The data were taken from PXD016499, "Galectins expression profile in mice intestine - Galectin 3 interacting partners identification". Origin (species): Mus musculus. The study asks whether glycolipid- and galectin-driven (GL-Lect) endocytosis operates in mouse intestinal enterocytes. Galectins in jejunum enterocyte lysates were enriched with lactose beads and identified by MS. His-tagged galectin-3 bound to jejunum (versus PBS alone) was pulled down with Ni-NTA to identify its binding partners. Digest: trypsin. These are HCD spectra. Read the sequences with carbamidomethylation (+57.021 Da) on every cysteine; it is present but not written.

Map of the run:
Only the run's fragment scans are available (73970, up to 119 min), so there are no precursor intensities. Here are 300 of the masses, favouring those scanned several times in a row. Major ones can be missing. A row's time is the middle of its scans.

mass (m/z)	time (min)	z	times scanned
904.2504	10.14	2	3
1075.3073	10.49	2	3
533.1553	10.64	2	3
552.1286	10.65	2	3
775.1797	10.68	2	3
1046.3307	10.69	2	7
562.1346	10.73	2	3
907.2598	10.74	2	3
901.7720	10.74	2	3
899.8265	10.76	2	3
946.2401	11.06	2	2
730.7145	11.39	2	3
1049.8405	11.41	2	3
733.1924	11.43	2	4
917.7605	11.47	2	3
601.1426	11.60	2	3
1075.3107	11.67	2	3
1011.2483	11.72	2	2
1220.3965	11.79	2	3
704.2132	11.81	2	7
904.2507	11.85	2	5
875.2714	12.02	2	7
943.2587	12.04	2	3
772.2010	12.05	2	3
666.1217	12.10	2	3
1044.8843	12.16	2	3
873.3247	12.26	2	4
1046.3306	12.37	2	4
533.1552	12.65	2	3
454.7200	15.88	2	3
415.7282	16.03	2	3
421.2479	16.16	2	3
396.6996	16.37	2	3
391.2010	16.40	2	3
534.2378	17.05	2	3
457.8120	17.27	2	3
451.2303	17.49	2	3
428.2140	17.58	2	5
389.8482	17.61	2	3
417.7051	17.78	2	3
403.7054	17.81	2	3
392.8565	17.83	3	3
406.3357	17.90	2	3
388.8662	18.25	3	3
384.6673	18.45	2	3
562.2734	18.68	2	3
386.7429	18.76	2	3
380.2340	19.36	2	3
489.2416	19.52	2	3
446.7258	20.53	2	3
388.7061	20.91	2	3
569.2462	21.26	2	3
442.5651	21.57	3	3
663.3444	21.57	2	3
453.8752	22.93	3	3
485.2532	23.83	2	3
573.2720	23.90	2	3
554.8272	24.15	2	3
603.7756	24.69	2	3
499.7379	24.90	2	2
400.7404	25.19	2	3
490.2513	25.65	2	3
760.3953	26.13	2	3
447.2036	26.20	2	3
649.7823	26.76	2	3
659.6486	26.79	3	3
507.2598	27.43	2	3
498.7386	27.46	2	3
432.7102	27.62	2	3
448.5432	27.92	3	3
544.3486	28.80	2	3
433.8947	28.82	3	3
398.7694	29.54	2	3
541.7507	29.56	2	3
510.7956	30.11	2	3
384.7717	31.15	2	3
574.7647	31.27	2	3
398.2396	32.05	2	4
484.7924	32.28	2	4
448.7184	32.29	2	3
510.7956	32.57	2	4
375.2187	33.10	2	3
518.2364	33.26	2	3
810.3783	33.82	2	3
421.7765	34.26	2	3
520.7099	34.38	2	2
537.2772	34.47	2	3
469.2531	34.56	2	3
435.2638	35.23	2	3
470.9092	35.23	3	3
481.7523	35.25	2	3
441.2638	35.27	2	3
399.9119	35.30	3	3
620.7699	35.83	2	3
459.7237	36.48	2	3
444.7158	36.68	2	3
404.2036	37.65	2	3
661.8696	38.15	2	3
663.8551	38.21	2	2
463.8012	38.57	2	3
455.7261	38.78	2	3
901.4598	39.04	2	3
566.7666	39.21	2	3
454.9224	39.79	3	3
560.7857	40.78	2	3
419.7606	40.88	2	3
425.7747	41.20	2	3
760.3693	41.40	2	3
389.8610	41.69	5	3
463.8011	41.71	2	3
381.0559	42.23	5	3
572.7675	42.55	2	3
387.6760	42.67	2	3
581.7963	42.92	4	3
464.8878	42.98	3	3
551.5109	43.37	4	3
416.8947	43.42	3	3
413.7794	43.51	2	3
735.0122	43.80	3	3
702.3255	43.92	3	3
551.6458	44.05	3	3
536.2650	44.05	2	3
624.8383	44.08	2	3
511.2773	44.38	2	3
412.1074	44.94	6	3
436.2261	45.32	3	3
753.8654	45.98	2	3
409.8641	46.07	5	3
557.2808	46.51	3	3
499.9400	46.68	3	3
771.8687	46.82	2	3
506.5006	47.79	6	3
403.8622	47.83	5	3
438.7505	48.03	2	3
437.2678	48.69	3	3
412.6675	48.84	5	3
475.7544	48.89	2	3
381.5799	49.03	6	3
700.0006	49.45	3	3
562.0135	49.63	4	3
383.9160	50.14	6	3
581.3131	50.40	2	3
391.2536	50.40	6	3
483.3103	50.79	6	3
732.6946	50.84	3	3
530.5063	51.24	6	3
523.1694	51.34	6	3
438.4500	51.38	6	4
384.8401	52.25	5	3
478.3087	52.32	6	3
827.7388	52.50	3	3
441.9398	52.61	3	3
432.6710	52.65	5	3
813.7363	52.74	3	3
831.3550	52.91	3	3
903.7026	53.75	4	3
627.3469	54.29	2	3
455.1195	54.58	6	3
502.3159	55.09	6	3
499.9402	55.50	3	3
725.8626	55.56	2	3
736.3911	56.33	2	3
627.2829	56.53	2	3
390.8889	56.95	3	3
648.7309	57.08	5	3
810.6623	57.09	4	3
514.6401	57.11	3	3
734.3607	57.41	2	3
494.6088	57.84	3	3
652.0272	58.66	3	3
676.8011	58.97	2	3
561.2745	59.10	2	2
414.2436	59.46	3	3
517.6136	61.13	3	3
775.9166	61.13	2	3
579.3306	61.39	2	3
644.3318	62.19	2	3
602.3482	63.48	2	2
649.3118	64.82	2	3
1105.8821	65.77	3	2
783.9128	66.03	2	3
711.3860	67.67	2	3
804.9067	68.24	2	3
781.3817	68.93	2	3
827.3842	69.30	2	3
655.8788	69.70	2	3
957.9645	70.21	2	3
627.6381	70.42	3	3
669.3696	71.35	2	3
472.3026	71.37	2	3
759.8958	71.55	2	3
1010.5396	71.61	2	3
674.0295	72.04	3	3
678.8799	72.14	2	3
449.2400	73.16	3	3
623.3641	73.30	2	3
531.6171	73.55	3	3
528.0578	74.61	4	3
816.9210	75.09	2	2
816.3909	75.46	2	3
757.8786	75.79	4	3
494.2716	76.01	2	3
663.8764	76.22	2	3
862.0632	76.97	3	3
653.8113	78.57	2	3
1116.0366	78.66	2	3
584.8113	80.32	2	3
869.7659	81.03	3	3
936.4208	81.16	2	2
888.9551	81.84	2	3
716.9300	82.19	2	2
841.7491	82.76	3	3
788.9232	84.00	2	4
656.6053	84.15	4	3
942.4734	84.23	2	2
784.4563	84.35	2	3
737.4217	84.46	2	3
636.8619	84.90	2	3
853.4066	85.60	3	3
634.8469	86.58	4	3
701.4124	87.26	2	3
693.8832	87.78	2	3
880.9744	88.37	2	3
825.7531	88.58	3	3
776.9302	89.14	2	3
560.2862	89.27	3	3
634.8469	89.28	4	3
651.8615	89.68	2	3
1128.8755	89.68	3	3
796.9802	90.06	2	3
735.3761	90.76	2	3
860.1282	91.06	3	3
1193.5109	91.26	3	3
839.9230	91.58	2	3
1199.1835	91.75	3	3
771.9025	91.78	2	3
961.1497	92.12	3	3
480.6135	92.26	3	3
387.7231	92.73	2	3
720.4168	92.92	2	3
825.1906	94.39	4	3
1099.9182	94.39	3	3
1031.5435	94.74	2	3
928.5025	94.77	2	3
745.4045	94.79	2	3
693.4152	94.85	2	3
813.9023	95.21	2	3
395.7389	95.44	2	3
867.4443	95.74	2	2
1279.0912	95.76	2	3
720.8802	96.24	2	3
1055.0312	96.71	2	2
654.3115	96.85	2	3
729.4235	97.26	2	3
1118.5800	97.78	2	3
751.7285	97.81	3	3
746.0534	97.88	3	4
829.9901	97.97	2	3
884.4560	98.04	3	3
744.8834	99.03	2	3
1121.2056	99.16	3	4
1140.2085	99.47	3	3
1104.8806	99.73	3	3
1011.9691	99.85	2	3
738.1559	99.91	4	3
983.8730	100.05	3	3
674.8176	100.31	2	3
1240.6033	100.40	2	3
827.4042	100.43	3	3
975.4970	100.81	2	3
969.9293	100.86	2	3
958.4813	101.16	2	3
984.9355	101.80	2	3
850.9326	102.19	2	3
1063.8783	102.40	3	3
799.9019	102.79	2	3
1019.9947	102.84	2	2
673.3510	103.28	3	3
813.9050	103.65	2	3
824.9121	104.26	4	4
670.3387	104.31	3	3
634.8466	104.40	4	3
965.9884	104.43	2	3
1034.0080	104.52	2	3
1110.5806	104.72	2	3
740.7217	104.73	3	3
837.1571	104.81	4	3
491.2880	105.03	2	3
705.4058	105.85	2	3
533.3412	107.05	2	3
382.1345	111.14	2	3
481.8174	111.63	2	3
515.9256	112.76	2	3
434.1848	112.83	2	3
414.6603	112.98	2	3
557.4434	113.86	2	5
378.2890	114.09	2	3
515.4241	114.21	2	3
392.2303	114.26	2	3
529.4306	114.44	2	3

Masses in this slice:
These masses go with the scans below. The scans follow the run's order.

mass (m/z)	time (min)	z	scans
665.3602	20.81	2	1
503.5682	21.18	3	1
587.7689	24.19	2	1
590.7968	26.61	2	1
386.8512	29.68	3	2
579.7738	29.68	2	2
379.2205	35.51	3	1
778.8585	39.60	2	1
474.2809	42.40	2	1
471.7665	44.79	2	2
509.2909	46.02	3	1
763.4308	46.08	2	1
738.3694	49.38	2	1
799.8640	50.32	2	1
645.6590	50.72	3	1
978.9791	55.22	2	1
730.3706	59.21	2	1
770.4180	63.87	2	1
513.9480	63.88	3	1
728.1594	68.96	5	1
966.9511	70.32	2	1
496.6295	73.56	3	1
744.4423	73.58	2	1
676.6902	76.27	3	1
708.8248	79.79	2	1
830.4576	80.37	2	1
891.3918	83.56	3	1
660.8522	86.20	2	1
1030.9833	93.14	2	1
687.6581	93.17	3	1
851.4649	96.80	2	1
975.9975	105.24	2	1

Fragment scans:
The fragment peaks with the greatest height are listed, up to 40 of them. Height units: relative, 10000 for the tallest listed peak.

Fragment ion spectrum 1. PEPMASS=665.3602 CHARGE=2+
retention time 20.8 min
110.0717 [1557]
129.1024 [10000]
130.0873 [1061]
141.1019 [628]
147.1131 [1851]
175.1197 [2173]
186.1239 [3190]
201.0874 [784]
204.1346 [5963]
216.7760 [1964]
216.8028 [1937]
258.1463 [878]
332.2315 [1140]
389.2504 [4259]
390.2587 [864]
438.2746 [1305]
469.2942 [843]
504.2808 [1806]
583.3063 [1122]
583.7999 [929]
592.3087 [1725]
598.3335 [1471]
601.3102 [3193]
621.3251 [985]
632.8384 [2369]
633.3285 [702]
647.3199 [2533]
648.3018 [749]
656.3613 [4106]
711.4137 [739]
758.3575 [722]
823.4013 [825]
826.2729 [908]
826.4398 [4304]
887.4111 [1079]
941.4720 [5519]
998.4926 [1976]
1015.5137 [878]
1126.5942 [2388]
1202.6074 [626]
Marked peaks: y1-H2O at 129.1024; y1-NH3 at 130.0873; y1 at 147.1131; y2-H2O at 186.1239; y2 at 204.1346; y3 at 332.2315; y4 at 389.2504; b4 at 469.2942; y5 at 504.2808; b11-H2O++ at 583.3063; b11-NH3++ at 583.7999; b11++ at 592.3087; b5 at 598.3335; p-H2O++ at 656.3613; b6 at 711.4137; b7 at 826.4398; b8 at 941.4720; b9 at 998.4926; b10 at 1126.5942
Match: RLAQELDDGKGK
ID confidence: almost certain

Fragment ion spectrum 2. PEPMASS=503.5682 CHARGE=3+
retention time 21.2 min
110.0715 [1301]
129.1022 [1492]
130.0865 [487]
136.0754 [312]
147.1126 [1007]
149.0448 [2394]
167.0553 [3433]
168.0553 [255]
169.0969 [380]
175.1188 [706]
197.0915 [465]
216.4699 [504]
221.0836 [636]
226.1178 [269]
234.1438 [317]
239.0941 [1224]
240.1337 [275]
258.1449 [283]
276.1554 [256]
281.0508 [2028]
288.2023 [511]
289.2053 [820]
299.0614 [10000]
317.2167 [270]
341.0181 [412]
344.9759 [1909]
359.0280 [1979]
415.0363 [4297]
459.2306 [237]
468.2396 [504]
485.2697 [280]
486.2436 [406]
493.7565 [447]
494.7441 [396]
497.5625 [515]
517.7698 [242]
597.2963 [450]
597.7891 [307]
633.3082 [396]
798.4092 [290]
Marked peaks: imm. H at 110.0715; y1-H2O at 129.1022; y1-NH3 at 130.0865; y1 at 147.1126; y2 at 234.1438; y8-H2O++ at 459.2306; y8++ at 468.2396; p-H2O+++ at 497.5625; y9++ at 517.7698; y10++ at 597.7891; y11++ at 633.3082; y7 at 798.4092
Match: QDACVHDLQAHSK
ID confidence: highly likely

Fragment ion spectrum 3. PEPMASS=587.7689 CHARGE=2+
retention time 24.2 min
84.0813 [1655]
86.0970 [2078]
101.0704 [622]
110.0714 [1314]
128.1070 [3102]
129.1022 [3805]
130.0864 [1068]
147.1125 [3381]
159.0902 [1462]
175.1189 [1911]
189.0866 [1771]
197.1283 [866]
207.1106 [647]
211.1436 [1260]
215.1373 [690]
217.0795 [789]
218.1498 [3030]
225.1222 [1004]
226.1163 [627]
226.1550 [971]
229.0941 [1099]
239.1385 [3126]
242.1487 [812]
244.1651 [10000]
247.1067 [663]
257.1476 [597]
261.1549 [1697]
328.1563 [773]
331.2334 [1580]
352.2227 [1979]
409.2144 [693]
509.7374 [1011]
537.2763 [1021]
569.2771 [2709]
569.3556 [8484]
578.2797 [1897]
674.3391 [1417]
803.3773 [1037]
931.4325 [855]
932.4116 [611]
Marked peaks: imm. K-NH3 at 84.0813; imm. L/I at 86.0970; imm. H at 110.0714; y1-H2O at 129.1022; y1-NH3 at 130.0864; y1 at 147.1125; imm. W at 159.0902; a2 at 189.0866; b2 at 217.0795; y2 at 261.1549
Match: SEWM(+15.99)NHINK
ID confidence: highly likely

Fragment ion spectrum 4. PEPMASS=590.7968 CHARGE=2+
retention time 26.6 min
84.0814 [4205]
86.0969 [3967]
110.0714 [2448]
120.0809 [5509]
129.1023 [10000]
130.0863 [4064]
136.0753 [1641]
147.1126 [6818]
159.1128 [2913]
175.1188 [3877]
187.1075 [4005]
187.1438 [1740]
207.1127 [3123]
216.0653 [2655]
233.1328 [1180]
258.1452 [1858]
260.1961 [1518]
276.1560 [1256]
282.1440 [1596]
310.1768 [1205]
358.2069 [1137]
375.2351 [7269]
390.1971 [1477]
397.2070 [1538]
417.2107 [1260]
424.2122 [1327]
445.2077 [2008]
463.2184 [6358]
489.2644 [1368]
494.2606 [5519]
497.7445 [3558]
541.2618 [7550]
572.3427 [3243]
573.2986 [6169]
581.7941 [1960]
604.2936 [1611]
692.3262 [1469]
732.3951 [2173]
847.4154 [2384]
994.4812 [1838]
Marked peaks: imm. K-NH3 at 84.0814; imm. F at 120.0809; y1-H2O at 129.1023; y1-NH3 at 130.0863; y1 at 147.1126; a2 at 159.1128; b2 at 187.1075; y2-H2O at 258.1452; y2 at 276.1560; y3 at 390.1971; y7++ at 424.2122; y4 at 489.2644; y8++ at 497.7445; y9++ at 541.2618; p-H2O++ at 581.7941; y5 at 604.2936; b6 at 692.3262; y6 at 732.3951; y7 at 847.4154; y8 at 994.4812
Match: VSFDKDVNEK
ID confidence: almost certain

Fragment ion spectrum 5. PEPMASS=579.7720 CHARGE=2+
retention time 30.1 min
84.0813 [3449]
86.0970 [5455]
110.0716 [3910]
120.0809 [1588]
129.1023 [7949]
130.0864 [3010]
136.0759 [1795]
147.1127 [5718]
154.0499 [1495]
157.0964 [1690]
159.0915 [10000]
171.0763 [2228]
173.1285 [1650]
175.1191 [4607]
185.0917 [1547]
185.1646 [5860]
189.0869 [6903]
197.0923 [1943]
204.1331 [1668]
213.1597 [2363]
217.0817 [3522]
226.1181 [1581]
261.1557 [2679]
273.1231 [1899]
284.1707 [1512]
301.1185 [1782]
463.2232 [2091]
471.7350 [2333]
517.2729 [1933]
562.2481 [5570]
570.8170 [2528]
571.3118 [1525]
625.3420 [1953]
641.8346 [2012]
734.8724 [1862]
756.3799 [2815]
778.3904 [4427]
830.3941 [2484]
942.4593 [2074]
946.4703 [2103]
Compared with scan 3, this peptide measures about 15.99 Da lighter. The peaks in common include that scan's b2, y1 and y2.
Marked peaks: imm. K-NH3 at 84.0813; imm. L/I at 86.0970; imm. H at 110.0716; y1-H2O at 129.1023; y1-NH3 at 130.0864; y1 at 147.1127; imm. W at 159.0915; a2 at 189.0869; b2 at 217.0817; y2 at 261.1557; y7-NH3++ at 463.2232; y7++ at 471.7350; y5 at 625.3420; y6 at 756.3799; y7 at 942.4593
Match: SEWMNHINK
ID confidence: almost certain

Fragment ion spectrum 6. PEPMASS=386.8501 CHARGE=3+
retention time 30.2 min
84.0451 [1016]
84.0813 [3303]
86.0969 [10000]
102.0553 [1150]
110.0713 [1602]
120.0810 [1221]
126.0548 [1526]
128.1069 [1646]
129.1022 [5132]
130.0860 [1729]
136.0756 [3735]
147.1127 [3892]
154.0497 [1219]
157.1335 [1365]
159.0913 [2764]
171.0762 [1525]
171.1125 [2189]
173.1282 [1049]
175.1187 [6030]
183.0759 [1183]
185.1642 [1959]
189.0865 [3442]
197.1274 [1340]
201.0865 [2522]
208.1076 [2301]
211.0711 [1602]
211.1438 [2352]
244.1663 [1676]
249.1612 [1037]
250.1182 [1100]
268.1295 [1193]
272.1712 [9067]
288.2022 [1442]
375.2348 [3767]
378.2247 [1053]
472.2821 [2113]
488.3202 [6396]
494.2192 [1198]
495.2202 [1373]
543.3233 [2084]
Marked peaks: imm. E-H2O at 84.0451; imm. K-NH3 at 84.0813; imm. L/I at 86.0969; imm. E at 102.0553; imm. H at 110.0713; y1-H2O at 129.1022; y1-NH3 at 130.0860; y1 at 147.1127; imm. W at 159.0913; a2 at 189.0865
Match: SEWMNHINK
ID confidence: about even

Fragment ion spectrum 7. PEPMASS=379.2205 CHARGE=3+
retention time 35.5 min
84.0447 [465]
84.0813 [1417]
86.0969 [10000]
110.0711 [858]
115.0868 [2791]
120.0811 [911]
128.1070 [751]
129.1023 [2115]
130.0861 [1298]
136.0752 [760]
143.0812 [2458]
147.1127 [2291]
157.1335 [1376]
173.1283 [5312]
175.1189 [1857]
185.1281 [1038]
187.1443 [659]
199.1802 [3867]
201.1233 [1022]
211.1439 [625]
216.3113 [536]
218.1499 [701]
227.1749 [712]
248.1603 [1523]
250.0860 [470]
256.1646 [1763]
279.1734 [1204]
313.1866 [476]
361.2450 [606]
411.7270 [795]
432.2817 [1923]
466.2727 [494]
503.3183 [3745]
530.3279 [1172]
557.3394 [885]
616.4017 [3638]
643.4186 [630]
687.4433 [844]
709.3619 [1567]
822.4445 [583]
Marked peaks: imm. E-H2O at 84.0447; imm. K-NH3 at 84.0813; imm. L/I at 86.0969; imm. Y at 136.0752; a2 at 173.1283; y1 at 175.1189; b2 at 201.1233; y6++ at 411.7270; y3 at 466.2727; y5 at 709.3619; y6 at 822.4445
Match: SIILNEYKR
ID confidence: almost certain
Apparently also in the isolation window: AALAALTK, 2+, precursor 379.74. Ions: b2 at 143.0812; y1 at 147.1127; y2 at 248.1603; b3 at 256.1646; y3 at 361.2450; y4 at 432.2817; y5 at 503.3183; y6 at 616.4017; y7 at 687.4433

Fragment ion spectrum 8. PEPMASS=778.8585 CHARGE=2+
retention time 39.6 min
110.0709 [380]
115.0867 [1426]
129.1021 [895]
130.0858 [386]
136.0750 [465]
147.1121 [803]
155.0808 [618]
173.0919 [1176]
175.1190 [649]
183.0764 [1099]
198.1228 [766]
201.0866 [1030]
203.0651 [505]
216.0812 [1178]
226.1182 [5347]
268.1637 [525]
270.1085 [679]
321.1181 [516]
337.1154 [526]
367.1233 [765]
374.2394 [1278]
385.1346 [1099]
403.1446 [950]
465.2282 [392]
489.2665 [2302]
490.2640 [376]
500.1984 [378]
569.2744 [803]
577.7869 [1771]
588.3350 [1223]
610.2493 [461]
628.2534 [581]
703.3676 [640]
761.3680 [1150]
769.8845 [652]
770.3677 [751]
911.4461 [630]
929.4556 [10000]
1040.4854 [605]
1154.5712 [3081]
Marked peaks: y1-H2O at 129.1021; y1-NH3 at 130.0858; y1 at 147.1121; a2 at 173.0919; b2-H2O at 183.0764; int(PQ-CO) at 198.1228; b2 at 201.0866; int(SD) at 203.0651; int(PQ) at 226.1182; b3-H2O at 270.1085; y4 at 374.2394; b4-H2O at 385.1346; b4 at 403.1446; y9++ at 465.2282; y5 at 489.2665; b5 at 500.1984; y11-NH3++ at 569.2744; y11++ at 577.7869; y6 at 588.3350; b6-H2O at 610.2493; b6 at 628.2534; y7 at 703.3676; y9-H2O at 911.4461; y9 at 929.4556; y10-NH3 at 1040.4854; y11 at 1154.5712
Match: EASDPQPEDVDGGLK
ID confidence: almost certain

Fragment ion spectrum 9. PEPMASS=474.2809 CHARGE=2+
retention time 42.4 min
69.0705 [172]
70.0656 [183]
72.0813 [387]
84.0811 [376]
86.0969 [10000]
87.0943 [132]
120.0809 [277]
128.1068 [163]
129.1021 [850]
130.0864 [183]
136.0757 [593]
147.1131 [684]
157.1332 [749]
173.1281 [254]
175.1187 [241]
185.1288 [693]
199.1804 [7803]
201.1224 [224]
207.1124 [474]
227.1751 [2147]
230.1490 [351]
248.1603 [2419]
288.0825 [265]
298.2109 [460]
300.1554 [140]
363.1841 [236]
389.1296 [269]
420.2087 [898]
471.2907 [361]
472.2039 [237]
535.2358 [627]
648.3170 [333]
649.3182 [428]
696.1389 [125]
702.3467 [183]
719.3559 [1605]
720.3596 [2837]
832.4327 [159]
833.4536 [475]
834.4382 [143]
Marked peaks: nothing assigned
Match: unassigned
Some peaks fit a peptide that may have been co-isolated: IIALDGDTK, 2+, precursor 473.27. Ions: y1 at 147.1131; b2 at 227.1751; y2 at 248.1603; b3 at 298.2109; y4 at 420.2087; y5 at 535.2358; y6 at 648.3170; y7 at 719.3559

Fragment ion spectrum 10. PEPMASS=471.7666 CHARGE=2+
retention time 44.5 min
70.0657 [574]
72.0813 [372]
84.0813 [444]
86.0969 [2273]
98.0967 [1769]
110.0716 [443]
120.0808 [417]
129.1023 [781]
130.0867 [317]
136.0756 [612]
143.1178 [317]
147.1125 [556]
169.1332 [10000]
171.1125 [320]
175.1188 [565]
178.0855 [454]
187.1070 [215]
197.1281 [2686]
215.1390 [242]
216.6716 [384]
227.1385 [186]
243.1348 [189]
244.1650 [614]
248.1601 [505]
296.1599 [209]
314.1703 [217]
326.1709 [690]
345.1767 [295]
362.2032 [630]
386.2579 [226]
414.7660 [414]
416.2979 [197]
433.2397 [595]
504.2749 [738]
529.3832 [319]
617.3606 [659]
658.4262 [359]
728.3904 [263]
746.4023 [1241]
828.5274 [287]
Marked peaks: a1 at 70.0657; imm. V at 72.0813; imm. K-NH3 at 84.0813; imm. L/I at 86.0969; y1-H2O at 129.1023; y1-NH3 at 130.0867; y1 at 147.1125; a2 at 169.1332; b2 at 197.1281; int(EL-CO) at 215.1390; int(EL) at 243.1348; y2 at 248.1601; int(ELA-H2O) at 296.1599; int(ELA) at 314.1703; b3 at 326.1709; y3-NH3 at 345.1767; y3 at 362.2032; y4 at 433.2397; y5 at 504.2749; y6 at 617.3606; y7-H2O at 728.3904; y7 at 746.4023
Match: (+26.02)-AVELAANTK
ID confidence: more likely than not

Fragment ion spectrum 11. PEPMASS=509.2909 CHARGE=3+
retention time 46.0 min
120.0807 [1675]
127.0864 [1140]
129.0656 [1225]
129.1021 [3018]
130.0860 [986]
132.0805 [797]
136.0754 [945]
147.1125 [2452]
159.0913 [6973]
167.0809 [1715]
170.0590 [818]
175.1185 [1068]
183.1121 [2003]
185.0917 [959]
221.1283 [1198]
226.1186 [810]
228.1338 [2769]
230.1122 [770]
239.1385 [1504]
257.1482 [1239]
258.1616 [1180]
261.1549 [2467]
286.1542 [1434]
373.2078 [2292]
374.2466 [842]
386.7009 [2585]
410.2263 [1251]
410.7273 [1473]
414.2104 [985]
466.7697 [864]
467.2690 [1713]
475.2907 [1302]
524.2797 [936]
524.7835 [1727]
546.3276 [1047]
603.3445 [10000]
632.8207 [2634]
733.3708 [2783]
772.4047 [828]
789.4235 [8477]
Marked peaks: y1-H2O at 129.1021; y1-NH3 at 130.0860; y1 at 147.1125; b2 at 228.1338; y3 at 373.2078; b4-H2O at 467.2690
Match: INKEQVSQLLPEK
ID confidence: highly likely

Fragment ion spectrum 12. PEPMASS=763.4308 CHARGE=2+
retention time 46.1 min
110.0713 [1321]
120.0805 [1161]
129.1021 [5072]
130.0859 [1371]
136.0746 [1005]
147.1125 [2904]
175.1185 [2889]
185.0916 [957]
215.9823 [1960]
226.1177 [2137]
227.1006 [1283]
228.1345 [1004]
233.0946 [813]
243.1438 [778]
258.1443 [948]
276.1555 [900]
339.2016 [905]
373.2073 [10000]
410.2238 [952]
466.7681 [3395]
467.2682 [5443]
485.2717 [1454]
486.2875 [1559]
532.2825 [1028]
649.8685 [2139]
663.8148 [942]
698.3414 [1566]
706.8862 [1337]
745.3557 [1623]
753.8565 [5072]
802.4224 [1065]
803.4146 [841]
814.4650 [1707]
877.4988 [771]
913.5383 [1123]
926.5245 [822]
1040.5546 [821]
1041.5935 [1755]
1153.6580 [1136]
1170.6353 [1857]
Same neutral mass as scan 11, at another charge and at about the same time. Shared peaks include that scan's b2, y1 and y3.
Marked peaks: y1-H2O at 129.1021; y1-NH3 at 130.0859; y1 at 147.1125; int(PE) at 227.1006; b2 at 228.1345; int(NK) at 243.1438; y2-H2O at 258.1443; y2 at 276.1555; b3-NH3 at 339.2016; y3 at 373.2073; b4 at 485.2717; y4 at 486.2875; y11++ at 649.8685; y12++ at 706.8862; y7 at 814.4650; y8 at 913.5383; y9 at 1041.5935; b10 at 1153.6580; y10 at 1170.6353
Match: INKEQVSQLLPEK
ID confidence: almost certain

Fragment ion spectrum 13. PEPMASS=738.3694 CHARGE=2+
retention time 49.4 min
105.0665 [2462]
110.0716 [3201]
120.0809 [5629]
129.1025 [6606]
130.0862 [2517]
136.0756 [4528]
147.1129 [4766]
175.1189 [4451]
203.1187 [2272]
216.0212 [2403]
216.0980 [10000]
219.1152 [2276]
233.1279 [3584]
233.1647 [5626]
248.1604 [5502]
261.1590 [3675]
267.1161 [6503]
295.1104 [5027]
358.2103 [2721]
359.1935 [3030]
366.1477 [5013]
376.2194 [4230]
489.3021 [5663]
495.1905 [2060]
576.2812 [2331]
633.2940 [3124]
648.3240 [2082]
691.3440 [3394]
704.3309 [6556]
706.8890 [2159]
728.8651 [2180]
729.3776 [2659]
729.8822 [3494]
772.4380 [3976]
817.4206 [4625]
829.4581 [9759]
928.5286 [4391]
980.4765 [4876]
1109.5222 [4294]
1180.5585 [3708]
Marked peaks: y1-H2O at 129.1025; y1-NH3 at 130.0862; y1 at 147.1129; b2 at 216.0980; y2 at 248.1604; y3-H2O at 358.2103; y3-NH3 at 359.1935; y3 at 376.2194; y4 at 489.3021; y6 at 772.4380; y7 at 829.4581; y8 at 928.5286
Match: SQANM(+15.99)VGPWIQTK
ID confidence: almost certain

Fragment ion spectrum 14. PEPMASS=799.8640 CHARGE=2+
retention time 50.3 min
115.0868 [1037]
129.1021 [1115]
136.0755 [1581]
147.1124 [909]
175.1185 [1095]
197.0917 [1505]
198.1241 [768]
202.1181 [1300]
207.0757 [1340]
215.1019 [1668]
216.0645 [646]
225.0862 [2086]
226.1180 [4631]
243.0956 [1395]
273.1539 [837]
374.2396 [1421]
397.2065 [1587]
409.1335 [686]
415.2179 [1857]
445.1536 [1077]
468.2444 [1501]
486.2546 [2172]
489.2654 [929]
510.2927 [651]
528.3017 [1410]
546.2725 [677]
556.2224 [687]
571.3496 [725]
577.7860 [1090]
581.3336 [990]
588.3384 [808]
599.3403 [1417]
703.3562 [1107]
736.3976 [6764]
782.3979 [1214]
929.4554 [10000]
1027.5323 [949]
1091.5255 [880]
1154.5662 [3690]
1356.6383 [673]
Against scan 8, this peptide measures about 42.01 Da heavier. Shared peaks include that scan's y1, y4, y5, y6, y7, y9, y11 and y11++. Shifted by that mass: scan 8's b2 to 243.0956, b4 to 445.1536.
Marked peaks: y1-H2O at 129.1021; y1 at 147.1124; int(PQ-CO) at 198.1241; a2 at 215.1019; b2-H2O at 225.0862; int(PQ) at 226.1180; b2 at 243.0956; y4 at 374.2396; b4 at 445.1536; y5 at 489.2654; int(PEDVD) at 556.2224; y11++ at 577.7860; y6 at 588.3384; y7 at 703.3562; y9 at 929.4554; y11 at 1154.5662; y13 at 1356.6383
Match: (+42.01)-EASDPQPEDVDGGLK
ID confidence: more likely than not

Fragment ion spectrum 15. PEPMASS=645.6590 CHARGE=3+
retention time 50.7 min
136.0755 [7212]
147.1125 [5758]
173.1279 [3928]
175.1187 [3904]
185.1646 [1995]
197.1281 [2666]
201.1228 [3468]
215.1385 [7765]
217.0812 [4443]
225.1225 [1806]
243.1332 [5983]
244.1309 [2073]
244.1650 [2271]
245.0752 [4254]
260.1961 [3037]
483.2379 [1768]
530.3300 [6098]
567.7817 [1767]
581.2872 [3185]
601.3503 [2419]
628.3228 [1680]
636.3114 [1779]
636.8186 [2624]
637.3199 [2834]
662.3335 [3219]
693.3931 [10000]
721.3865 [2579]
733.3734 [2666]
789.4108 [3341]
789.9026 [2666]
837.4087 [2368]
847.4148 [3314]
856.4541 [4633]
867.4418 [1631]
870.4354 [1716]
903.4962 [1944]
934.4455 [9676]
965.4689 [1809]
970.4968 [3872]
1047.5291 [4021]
Marked peaks: imm. Y at 136.0755; y1 at 147.1125; int(EI-CO) at 215.1385; a2 at 217.0812; int(EI-H2O) at 225.1225; int(EI) at 243.1332; int(KD) at 244.1309; b2 at 245.0752; y2 at 260.1961; b8++ at 483.2379; y5 at 530.3300; y6 at 693.3931; y13++ at 789.4108; b7 at 837.4087; y7 at 856.4541; b8 at 965.4689; y8 at 970.4968
Match: DEIHKDVQNYYGNVLK
ID confidence: almost certain

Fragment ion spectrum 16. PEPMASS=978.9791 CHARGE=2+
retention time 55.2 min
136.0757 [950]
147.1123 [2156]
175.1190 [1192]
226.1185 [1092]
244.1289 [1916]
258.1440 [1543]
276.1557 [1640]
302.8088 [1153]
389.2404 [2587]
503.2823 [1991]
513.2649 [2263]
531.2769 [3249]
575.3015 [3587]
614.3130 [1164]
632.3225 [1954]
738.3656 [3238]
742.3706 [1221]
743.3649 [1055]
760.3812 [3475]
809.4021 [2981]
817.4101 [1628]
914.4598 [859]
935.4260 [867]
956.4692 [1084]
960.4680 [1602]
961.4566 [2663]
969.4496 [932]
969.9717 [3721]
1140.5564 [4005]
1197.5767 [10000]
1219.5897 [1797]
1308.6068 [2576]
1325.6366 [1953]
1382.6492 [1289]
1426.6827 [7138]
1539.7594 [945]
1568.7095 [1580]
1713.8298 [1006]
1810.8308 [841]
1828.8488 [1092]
Marked peaks: imm. Y at 136.0757; y1 at 147.1123; b2-H2O at 226.1185; b2 at 244.1289; y2-H2O at 258.1440; y2 at 276.1557; y3 at 389.2404; a5 at 503.2823; b5-H2O at 513.2649; b5 at 531.2769; y5 at 575.3015; b6-H2O at 614.3130; b6 at 632.3225; y6 at 738.3656; b7-H2O at 742.3706; b7 at 760.3812; y7 at 809.4021; b8 at 817.4101; b9 at 914.4598; y8 at 956.4692; p-H2O++ at 969.9717; y10 at 1140.5564; y11 at 1197.5767; b12 at 1219.5897; y12-NH3 at 1308.6068; y12 at 1325.6366; b13 at 1382.6492; y13 at 1426.6827; y14 at 1539.7594; b15 at 1568.7095; y16 at 1713.8298; b17 at 1810.8308; y17 at 1828.8488
Match: KDSSITQGPSFAYGELEK
ID confidence: almost certain

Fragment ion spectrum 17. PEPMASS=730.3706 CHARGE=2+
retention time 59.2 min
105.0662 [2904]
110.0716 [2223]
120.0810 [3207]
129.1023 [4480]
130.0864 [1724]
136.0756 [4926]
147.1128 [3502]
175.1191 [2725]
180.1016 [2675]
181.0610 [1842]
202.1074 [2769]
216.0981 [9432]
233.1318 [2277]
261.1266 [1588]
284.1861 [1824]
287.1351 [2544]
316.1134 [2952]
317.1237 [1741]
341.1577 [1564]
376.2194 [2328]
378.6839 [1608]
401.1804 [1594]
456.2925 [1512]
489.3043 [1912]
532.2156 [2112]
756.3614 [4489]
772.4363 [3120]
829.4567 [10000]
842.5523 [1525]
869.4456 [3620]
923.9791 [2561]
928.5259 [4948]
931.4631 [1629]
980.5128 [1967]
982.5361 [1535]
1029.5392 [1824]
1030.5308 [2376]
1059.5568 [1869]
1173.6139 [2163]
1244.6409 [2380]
Relative to scan 13, the neutral mass is about 16.00 Da lighter. The peaks in common include scan 13's b2, y1, y3, y4, y6, y7 and y8.
Marked peaks: y1-H2O at 129.1023; y1-NH3 at 130.0864; y1 at 147.1128; b2 at 216.0981; b3 at 287.1351; y3 at 376.2194; b4 at 401.1804; y4 at 489.3043; b5 at 532.2156; y6 at 772.4363; y7 at 829.4567; y8 at 928.5259; y9 at 1059.5568; y10 at 1173.6139; y11 at 1244.6409
Match: SQANMVGPWIQTK
ID confidence: almost certain

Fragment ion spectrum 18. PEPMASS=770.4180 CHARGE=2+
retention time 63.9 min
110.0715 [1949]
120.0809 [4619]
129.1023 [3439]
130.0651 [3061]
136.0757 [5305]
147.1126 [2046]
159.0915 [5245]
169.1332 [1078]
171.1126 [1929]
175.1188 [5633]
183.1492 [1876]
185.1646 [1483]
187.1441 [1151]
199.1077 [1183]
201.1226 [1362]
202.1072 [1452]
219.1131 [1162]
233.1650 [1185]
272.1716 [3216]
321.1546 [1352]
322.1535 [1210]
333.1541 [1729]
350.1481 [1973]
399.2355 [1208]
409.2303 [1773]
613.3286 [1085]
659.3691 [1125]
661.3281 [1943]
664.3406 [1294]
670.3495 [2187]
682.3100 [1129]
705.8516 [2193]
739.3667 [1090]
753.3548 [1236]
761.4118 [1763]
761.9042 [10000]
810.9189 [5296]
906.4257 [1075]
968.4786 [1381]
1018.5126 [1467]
Marked peaks: imm. F at 120.0809; imm. Y at 136.0757; y1 at 175.1188; y2-NH3 at 321.1546; int(NFA) at 333.1541; b3 at 399.2355; p-H2O++ at 761.4118; p-NH3++ at 761.9042; b9 at 1018.5126
Match: RLENFASLSALYR
ID confidence: highly likely

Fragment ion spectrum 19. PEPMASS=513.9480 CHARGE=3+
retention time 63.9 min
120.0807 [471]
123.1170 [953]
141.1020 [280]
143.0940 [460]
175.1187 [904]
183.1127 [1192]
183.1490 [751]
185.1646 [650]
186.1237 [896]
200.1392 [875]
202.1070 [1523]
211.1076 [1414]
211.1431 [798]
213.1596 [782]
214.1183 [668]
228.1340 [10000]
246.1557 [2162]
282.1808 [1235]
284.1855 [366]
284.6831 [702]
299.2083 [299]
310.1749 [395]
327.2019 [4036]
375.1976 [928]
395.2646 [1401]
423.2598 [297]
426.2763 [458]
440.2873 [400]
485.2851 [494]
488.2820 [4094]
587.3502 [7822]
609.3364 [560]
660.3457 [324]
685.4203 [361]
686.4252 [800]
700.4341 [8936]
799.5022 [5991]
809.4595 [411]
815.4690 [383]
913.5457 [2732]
Marked peaks: imm. F at 120.0807; y1 at 175.1187; y5 at 609.3364; b5 at 660.3457; y7 at 809.4595
Match: RLENFASLSALYR
ID confidence: highly likely
Apparently also in the isolation window: INVLVLEAR, 2+, precursor 513.82. Ions: b2 at 228.1340; y2 at 246.1557; b3 at 327.2019; y3 at 375.1976; b4 at 440.2873; y4 at 488.2820; y5 at 587.3502; y6 at 700.4341; y7 at 799.5022; y8 at 913.5457

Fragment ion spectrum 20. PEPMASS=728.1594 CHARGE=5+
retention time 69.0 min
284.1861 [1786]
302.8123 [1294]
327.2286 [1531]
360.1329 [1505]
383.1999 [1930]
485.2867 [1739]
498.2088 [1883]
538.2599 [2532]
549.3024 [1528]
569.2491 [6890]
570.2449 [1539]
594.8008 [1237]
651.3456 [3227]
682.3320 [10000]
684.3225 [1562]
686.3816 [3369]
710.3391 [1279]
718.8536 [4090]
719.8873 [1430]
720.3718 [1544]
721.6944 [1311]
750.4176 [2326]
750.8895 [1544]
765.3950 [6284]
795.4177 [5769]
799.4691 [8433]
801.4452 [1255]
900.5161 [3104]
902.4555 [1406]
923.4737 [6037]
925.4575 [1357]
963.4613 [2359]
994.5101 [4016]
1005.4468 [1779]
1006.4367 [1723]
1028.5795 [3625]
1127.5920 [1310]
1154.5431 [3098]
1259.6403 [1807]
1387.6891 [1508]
Marked peaks: y6++ at 383.1999; b5 at 538.2599; b6 at 651.3456; b7 at 750.4176; y6 at 765.3950; y15-H2O++ at 925.4575
Match: GHTEIIVPQLTESYNSHRDPPEEEIPFCTLK
ID confidence: about even

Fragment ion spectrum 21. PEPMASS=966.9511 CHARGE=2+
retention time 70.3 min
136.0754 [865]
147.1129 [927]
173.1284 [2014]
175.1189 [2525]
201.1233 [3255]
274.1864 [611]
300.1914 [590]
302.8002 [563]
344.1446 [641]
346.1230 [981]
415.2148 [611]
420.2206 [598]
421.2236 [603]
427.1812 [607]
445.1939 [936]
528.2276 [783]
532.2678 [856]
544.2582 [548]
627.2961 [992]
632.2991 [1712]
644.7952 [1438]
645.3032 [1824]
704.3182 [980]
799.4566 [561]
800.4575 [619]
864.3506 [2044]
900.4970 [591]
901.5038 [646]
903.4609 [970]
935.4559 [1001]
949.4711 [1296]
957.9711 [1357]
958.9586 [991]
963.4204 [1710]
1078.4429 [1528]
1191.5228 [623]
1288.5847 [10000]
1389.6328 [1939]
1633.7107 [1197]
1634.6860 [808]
Marked peaks: a2 at 173.1284; y1 at 175.1189; b2 at 201.1233; y2 at 274.1864; b3 at 300.1914; int(VDE) at 344.1446; int(DET) at 346.1230; b4 at 415.2148; int(VDET) at 445.1939; y4 at 532.2678; b5 at 544.2582; b6-H2O at 627.2961; y11++ at 644.7952; b6 at 645.3032; y6 at 704.3182; y7 at 864.3506; y8 at 963.4204; y9 at 1078.4429; y10 at 1191.5228; y11 at 1288.5847; y12 at 1389.6328; y14 at 1633.7107
Match: SLVDETPLDVCGDEEVR
ID confidence: almost certain

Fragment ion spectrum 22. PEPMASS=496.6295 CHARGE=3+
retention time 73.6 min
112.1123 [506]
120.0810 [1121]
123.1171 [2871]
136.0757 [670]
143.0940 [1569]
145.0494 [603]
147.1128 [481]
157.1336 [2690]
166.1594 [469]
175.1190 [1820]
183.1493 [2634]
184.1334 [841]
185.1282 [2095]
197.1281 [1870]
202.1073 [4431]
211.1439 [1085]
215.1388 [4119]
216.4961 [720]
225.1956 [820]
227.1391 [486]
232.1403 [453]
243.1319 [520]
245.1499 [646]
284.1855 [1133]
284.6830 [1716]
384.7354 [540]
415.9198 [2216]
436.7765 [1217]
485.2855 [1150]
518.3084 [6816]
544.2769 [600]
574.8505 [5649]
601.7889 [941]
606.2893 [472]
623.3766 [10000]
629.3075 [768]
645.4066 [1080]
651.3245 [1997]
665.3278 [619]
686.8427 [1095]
Marked peaks: imm. F at 120.0810; imm. Y at 136.0757; y1 at 175.1190; int(LP-CO) at 183.1493; int(LP) at 211.1439; a2 at 215.1388; b2 at 243.1319; y10+++ at 415.9198; y7++ at 436.7765; y8++ at 518.3084; y9++ at 574.8505; y10++ at 623.3766; y5 at 645.4066
Match: ELPLYARPIFLR
ID confidence: almost certain

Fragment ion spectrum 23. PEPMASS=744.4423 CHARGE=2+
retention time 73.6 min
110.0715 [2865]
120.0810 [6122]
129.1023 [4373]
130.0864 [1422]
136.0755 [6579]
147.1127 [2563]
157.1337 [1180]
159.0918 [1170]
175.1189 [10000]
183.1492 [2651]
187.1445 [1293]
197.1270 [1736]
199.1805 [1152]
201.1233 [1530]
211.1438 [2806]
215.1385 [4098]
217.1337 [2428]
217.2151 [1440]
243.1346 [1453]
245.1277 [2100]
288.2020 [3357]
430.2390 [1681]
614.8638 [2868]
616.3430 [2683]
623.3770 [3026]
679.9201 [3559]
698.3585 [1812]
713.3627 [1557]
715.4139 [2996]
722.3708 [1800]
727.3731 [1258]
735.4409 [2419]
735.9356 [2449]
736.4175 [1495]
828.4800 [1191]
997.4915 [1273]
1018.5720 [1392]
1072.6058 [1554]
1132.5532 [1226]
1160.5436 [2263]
The same neutral mass as scan 22, in a different charge state and at about the same time. The peaks in common include that scan's b2, y1 and y10++.
Marked peaks: imm. F at 120.0810; imm. Y at 136.0755; y1 at 175.1189; int(LP-CO) at 183.1492; int(LP) at 211.1438; a2 at 215.1385; b2 at 243.1346; y2 at 288.2020; y10-NH3++ at 614.8638; y10++ at 623.3770; y11++ at 679.9201; p-H2O++ at 735.4409; p-NH3++ at 735.9356
Match: ELPLYARPIFLR
ID confidence: highly likely

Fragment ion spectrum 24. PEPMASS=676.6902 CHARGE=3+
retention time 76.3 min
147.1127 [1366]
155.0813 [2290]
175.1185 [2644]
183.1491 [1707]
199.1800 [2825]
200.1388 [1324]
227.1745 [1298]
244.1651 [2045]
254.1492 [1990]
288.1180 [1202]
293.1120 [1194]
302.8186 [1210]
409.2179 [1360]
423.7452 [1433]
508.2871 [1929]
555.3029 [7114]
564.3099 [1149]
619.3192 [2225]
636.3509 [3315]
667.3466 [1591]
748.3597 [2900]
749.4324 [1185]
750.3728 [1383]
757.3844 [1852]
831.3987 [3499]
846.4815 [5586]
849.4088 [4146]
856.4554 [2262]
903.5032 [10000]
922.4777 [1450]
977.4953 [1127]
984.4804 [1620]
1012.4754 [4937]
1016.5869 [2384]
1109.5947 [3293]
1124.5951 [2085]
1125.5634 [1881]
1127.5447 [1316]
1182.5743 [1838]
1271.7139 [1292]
Marked peaks: int(GP) at 155.0813; y1 at 175.1185; int(EY) at 293.1120; y3 at 409.2179; y7++ at 423.7452; y4 at 508.2871; b5 at 619.3192; y5 at 636.3509; b6 at 748.3597; y6 at 749.4324; b7-H2O at 831.3987; y7 at 846.4815; b7 at 849.4088; y8 at 903.5032; a8 at 984.4804; b8 at 1012.4754; y9 at 1016.5869; b9 at 1125.5634; b10 at 1182.5743
Match: REYGLETYLGPLQVAYR
ID confidence: almost certain

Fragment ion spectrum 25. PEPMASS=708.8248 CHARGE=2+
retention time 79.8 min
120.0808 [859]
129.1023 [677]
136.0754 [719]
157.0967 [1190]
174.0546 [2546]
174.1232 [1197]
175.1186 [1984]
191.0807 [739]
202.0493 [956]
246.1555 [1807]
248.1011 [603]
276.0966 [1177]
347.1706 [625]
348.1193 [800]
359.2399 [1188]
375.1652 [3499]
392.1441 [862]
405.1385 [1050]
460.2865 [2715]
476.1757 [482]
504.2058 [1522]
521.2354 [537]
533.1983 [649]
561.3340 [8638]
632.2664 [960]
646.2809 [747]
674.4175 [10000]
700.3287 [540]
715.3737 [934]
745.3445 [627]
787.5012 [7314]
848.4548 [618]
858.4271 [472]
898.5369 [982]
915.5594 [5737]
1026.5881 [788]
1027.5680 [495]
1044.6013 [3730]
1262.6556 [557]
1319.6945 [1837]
Marked peaks: imm. F at 120.0808; imm. Y at 136.0754; y1 at 175.1186; b3 at 392.1441; y7 at 715.3737
Match: (+42.01)-YGEYFPGTGDLR
ID confidence: less likely

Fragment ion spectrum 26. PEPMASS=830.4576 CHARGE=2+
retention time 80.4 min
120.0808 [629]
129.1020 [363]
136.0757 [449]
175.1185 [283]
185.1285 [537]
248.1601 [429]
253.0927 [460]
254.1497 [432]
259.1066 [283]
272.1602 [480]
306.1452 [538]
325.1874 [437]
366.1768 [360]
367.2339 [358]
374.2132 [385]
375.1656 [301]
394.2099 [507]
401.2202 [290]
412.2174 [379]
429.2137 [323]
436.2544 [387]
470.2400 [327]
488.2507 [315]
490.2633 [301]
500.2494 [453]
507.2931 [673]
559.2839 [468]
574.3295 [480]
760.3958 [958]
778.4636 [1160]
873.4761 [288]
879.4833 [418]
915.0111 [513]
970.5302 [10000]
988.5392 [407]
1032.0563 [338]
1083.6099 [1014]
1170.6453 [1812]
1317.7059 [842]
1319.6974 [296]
Marked peaks: imm. F at 120.0808; y1 at 175.1185; b2 at 185.1285; b3-H2O at 254.1497; b3 at 272.1602; int(SAF) at 306.1452; b4-H2O at 325.1874; y3 at 374.2132; b5 at 490.2633; b6-H2O at 559.2839; y5 at 574.3295; y7 at 760.3958; y8 at 873.4761; y9 at 970.5302; y10 at 1083.6099; y11 at 1170.6453; y12 at 1317.7059
Match: LASAFSLPIGESLAQR
ID confidence: almost certain

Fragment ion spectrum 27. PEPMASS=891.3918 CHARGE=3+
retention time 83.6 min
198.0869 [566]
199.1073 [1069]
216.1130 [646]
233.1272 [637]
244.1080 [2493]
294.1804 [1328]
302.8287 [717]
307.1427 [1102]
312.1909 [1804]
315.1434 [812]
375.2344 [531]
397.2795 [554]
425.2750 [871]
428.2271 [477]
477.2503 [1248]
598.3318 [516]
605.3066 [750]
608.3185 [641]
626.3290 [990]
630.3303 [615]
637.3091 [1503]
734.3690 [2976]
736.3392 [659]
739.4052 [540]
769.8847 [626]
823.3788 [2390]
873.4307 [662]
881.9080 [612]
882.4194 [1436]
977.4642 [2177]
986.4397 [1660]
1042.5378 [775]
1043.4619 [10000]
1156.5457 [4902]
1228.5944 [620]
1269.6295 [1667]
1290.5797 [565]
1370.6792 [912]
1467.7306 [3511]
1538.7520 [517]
Marked peaks: y5 at 637.3091; y6 at 823.3788; y8 at 977.4642; y11 at 1290.5797
Match: TDPYSCSLSHFSPTDPGWPSFMR
ID confidence: about even

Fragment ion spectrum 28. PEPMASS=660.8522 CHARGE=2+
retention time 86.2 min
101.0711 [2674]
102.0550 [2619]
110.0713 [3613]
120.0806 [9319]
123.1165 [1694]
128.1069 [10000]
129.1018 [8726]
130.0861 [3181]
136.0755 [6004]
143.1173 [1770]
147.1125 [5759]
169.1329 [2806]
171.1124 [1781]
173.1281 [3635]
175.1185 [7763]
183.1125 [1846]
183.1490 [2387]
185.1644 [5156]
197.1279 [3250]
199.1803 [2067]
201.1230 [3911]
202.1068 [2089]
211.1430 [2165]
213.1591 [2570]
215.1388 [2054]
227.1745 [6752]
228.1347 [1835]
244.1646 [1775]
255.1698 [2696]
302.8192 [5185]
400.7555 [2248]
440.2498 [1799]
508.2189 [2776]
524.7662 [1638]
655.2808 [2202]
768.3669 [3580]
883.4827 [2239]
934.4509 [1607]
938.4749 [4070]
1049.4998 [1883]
Marked peaks: imm. Q at 101.0711; imm. F at 120.0806; a1 at 128.1069; y1-H2O at 129.1018; y1-NH3 at 130.0861; int(GI-CO) at 143.1173; y1 at 147.1125; int(GI) at 171.1124; a2 at 227.1745; int(VQ) at 228.1347; b2 at 255.1698; b4 at 440.2498; y5 at 508.2189; y10-H2O++ at 524.7662; y6 at 655.2808; y7 at 768.3669; b8-NH3 at 883.4827; y9 at 938.4749; y10-NH3 at 1049.4998
Match: (+42.01)-LVQGILFSCGGK
ID confidence: highly likely

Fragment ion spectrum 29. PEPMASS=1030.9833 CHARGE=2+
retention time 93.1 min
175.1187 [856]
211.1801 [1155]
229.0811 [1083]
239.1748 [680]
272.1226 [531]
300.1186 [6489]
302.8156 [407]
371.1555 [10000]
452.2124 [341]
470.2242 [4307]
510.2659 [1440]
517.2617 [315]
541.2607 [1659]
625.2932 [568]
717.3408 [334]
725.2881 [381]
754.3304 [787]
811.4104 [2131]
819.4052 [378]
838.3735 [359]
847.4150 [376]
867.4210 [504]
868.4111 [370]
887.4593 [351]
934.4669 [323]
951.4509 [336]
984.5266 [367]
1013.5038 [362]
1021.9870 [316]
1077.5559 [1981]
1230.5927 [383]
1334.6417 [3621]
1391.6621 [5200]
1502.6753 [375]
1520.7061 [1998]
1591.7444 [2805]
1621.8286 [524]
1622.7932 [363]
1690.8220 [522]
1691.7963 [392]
Marked peaks: y1 at 175.1187; b2 at 229.0811; a3 at 272.1226; b3 at 300.1186; b4 at 371.1555; b5-H2O at 452.2124; b5 at 470.2242; y4 at 510.2659; b6 at 541.2607; y5 at 625.2932; y6 at 754.3304; y7 at 867.4210; y9 at 1077.5559; y11 at 1334.6417; y12 at 1391.6621; y13 at 1520.7061; y14 at 1591.7444; y15 at 1690.8220
Match: (+42.01)-GEAAVAEGPCPLLEDSFTR
ID confidence: almost certain

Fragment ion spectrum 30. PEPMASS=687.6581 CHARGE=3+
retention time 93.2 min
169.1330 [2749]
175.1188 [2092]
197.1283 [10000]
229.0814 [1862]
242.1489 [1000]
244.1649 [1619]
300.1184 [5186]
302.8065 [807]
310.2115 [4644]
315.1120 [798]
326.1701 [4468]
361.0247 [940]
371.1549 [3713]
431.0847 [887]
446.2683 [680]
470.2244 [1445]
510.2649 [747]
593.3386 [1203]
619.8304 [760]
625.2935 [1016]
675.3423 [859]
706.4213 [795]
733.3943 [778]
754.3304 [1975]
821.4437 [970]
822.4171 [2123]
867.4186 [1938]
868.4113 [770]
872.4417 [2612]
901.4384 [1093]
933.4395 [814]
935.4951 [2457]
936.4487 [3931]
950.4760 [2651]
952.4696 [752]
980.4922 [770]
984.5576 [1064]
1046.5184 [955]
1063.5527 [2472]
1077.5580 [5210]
Same neutral mass as scan 29, at another charge and at about the same time. Shared peaks include scan 29's b4, b5, y1, y4, y5, y6, y7 and y9.
Marked peaks: y1 at 175.1188; b2 at 229.0814; int(AAV) at 242.1489; b3 at 300.1184; int(GPC) at 315.1120; b4 at 371.1549; b5 at 470.2244; y4 at 510.2649; y5 at 625.2935; y6 at 754.3304; y7 at 867.4186; y9 at 1077.5580
Match: (+42.01)-GEAAVAEGPCPLLEDSFTR
ID confidence: almost certain

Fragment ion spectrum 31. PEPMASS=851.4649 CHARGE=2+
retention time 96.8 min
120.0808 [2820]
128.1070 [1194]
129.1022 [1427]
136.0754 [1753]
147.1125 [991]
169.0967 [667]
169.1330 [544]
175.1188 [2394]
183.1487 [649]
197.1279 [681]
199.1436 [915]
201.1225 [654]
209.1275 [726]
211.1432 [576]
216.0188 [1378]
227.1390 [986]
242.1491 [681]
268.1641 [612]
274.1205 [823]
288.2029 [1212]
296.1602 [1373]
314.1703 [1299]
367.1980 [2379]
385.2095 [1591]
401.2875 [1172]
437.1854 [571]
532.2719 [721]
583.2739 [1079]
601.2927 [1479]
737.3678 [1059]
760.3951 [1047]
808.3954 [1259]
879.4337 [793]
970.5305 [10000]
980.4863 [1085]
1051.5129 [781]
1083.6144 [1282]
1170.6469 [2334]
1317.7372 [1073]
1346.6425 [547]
Compared with scan 26, this peptide measures about 42.01 Da heavier. Recurring here: that scan's y1, y7, y9, y10 and y11. Moved by the same mass: scan 26's b2 to 227.1390, b3 to 314.1703, b5 to 532.2719.
Marked peaks: imm. F at 120.0808; a1 at 128.1070; y1 at 175.1188; int(LP-CO) at 183.1487; a2 at 199.1436; int(SL) at 201.1225; b2-H2O at 209.1275; int(LP) at 211.1432; b2 at 227.1390; int(PIG) at 268.1641; b3-H2O at 296.1602; b3 at 314.1703; b4-H2O at 367.1980; b4 at 385.2095; b5 at 532.2719; b6-H2O at 601.2927; y7 at 760.3951; y9 at 970.5305; y10 at 1083.6144; y11 at 1170.6469
Match: (+42.01)-LASAFSLPIGESLAQR
ID confidence: highly likely

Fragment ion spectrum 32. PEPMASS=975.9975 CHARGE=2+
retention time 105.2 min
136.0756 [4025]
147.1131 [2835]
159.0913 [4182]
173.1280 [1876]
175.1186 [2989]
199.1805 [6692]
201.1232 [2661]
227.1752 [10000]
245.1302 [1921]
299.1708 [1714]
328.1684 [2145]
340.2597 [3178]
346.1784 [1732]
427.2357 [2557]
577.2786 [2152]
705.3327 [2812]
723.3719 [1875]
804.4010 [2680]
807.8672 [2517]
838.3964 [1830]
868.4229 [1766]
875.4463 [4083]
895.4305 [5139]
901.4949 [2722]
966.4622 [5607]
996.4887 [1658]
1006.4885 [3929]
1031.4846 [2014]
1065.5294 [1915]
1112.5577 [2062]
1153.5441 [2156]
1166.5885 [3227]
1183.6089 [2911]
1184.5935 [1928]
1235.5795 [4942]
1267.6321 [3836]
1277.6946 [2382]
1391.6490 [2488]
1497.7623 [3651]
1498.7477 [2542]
Marked peaks: imm. Y at 136.0756; y1 at 147.1131; a2 at 199.1805; b2 at 227.1752; int(IGQ) at 299.1708; y8 at 868.4229; b9-H2O at 901.4949; y9 at 1031.4846; b10-NH3 at 1065.5294; y11 at 1235.5795; y13 at 1391.6490
Match: IIGQFGVGFYSAFMVADK selected as M+1
ID confidence: highly likely

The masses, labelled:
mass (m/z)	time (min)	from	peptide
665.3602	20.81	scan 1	RLAQELDDGKGK
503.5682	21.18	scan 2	QDACVHDLQAHSK
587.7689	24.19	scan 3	SEWM(+15.99)NHINK
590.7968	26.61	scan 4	VSFDKDVNEK
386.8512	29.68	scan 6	SEWMNHINK (uncertain)
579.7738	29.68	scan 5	SEWMNHINK
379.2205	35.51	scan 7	SIILNEYKR
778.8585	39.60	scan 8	EASDPQPEDVDGGLK
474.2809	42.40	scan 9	unassigned
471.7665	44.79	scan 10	(+26.02)-AVELAANTK (uncertain)
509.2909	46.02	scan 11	INKEQVSQLLPEK
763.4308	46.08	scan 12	INKEQVSQLLPEK
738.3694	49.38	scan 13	SQANM(+15.99)VGPWIQTK
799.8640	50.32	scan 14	(+42.01)-EASDPQPEDVDGGLK (uncertain)
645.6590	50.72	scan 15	DEIHKDVQNYYGNVLK
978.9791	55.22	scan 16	KDSSITQGPSFAYGELEK
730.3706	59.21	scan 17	SQANMVGPWIQTK
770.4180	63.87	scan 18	RLENFASLSALYR
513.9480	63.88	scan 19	RLENFASLSALYR
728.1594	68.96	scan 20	GHTEIIVPQLTESYNSHRDPPEEEIPFCTLK (uncertain)
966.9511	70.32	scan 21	SLVDETPLDVCGDEEVR
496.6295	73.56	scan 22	ELPLYARPIFLR
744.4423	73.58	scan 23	ELPLYARPIFLR
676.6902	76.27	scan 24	REYGLETYLGPLQVAYR
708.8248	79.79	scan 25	(+42.01)-YGEYFPGTGDLR (only a guess)
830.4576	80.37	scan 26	LASAFSLPIGESLAQR
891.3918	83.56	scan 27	TDPYSCSLSHFSPTDPGWPSFMR (uncertain)
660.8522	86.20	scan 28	(+42.01)-LVQGILFSCGGK
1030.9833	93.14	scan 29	(+42.01)-GEAAVAEGPCPLLEDSFTR
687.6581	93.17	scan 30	(+42.01)-GEAAVAEGPCPLLEDSFTR
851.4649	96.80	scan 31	(+42.01)-LASAFSLPIGESLAQR
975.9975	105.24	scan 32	IIGQFGVGFYSAFMVADK selected as M+1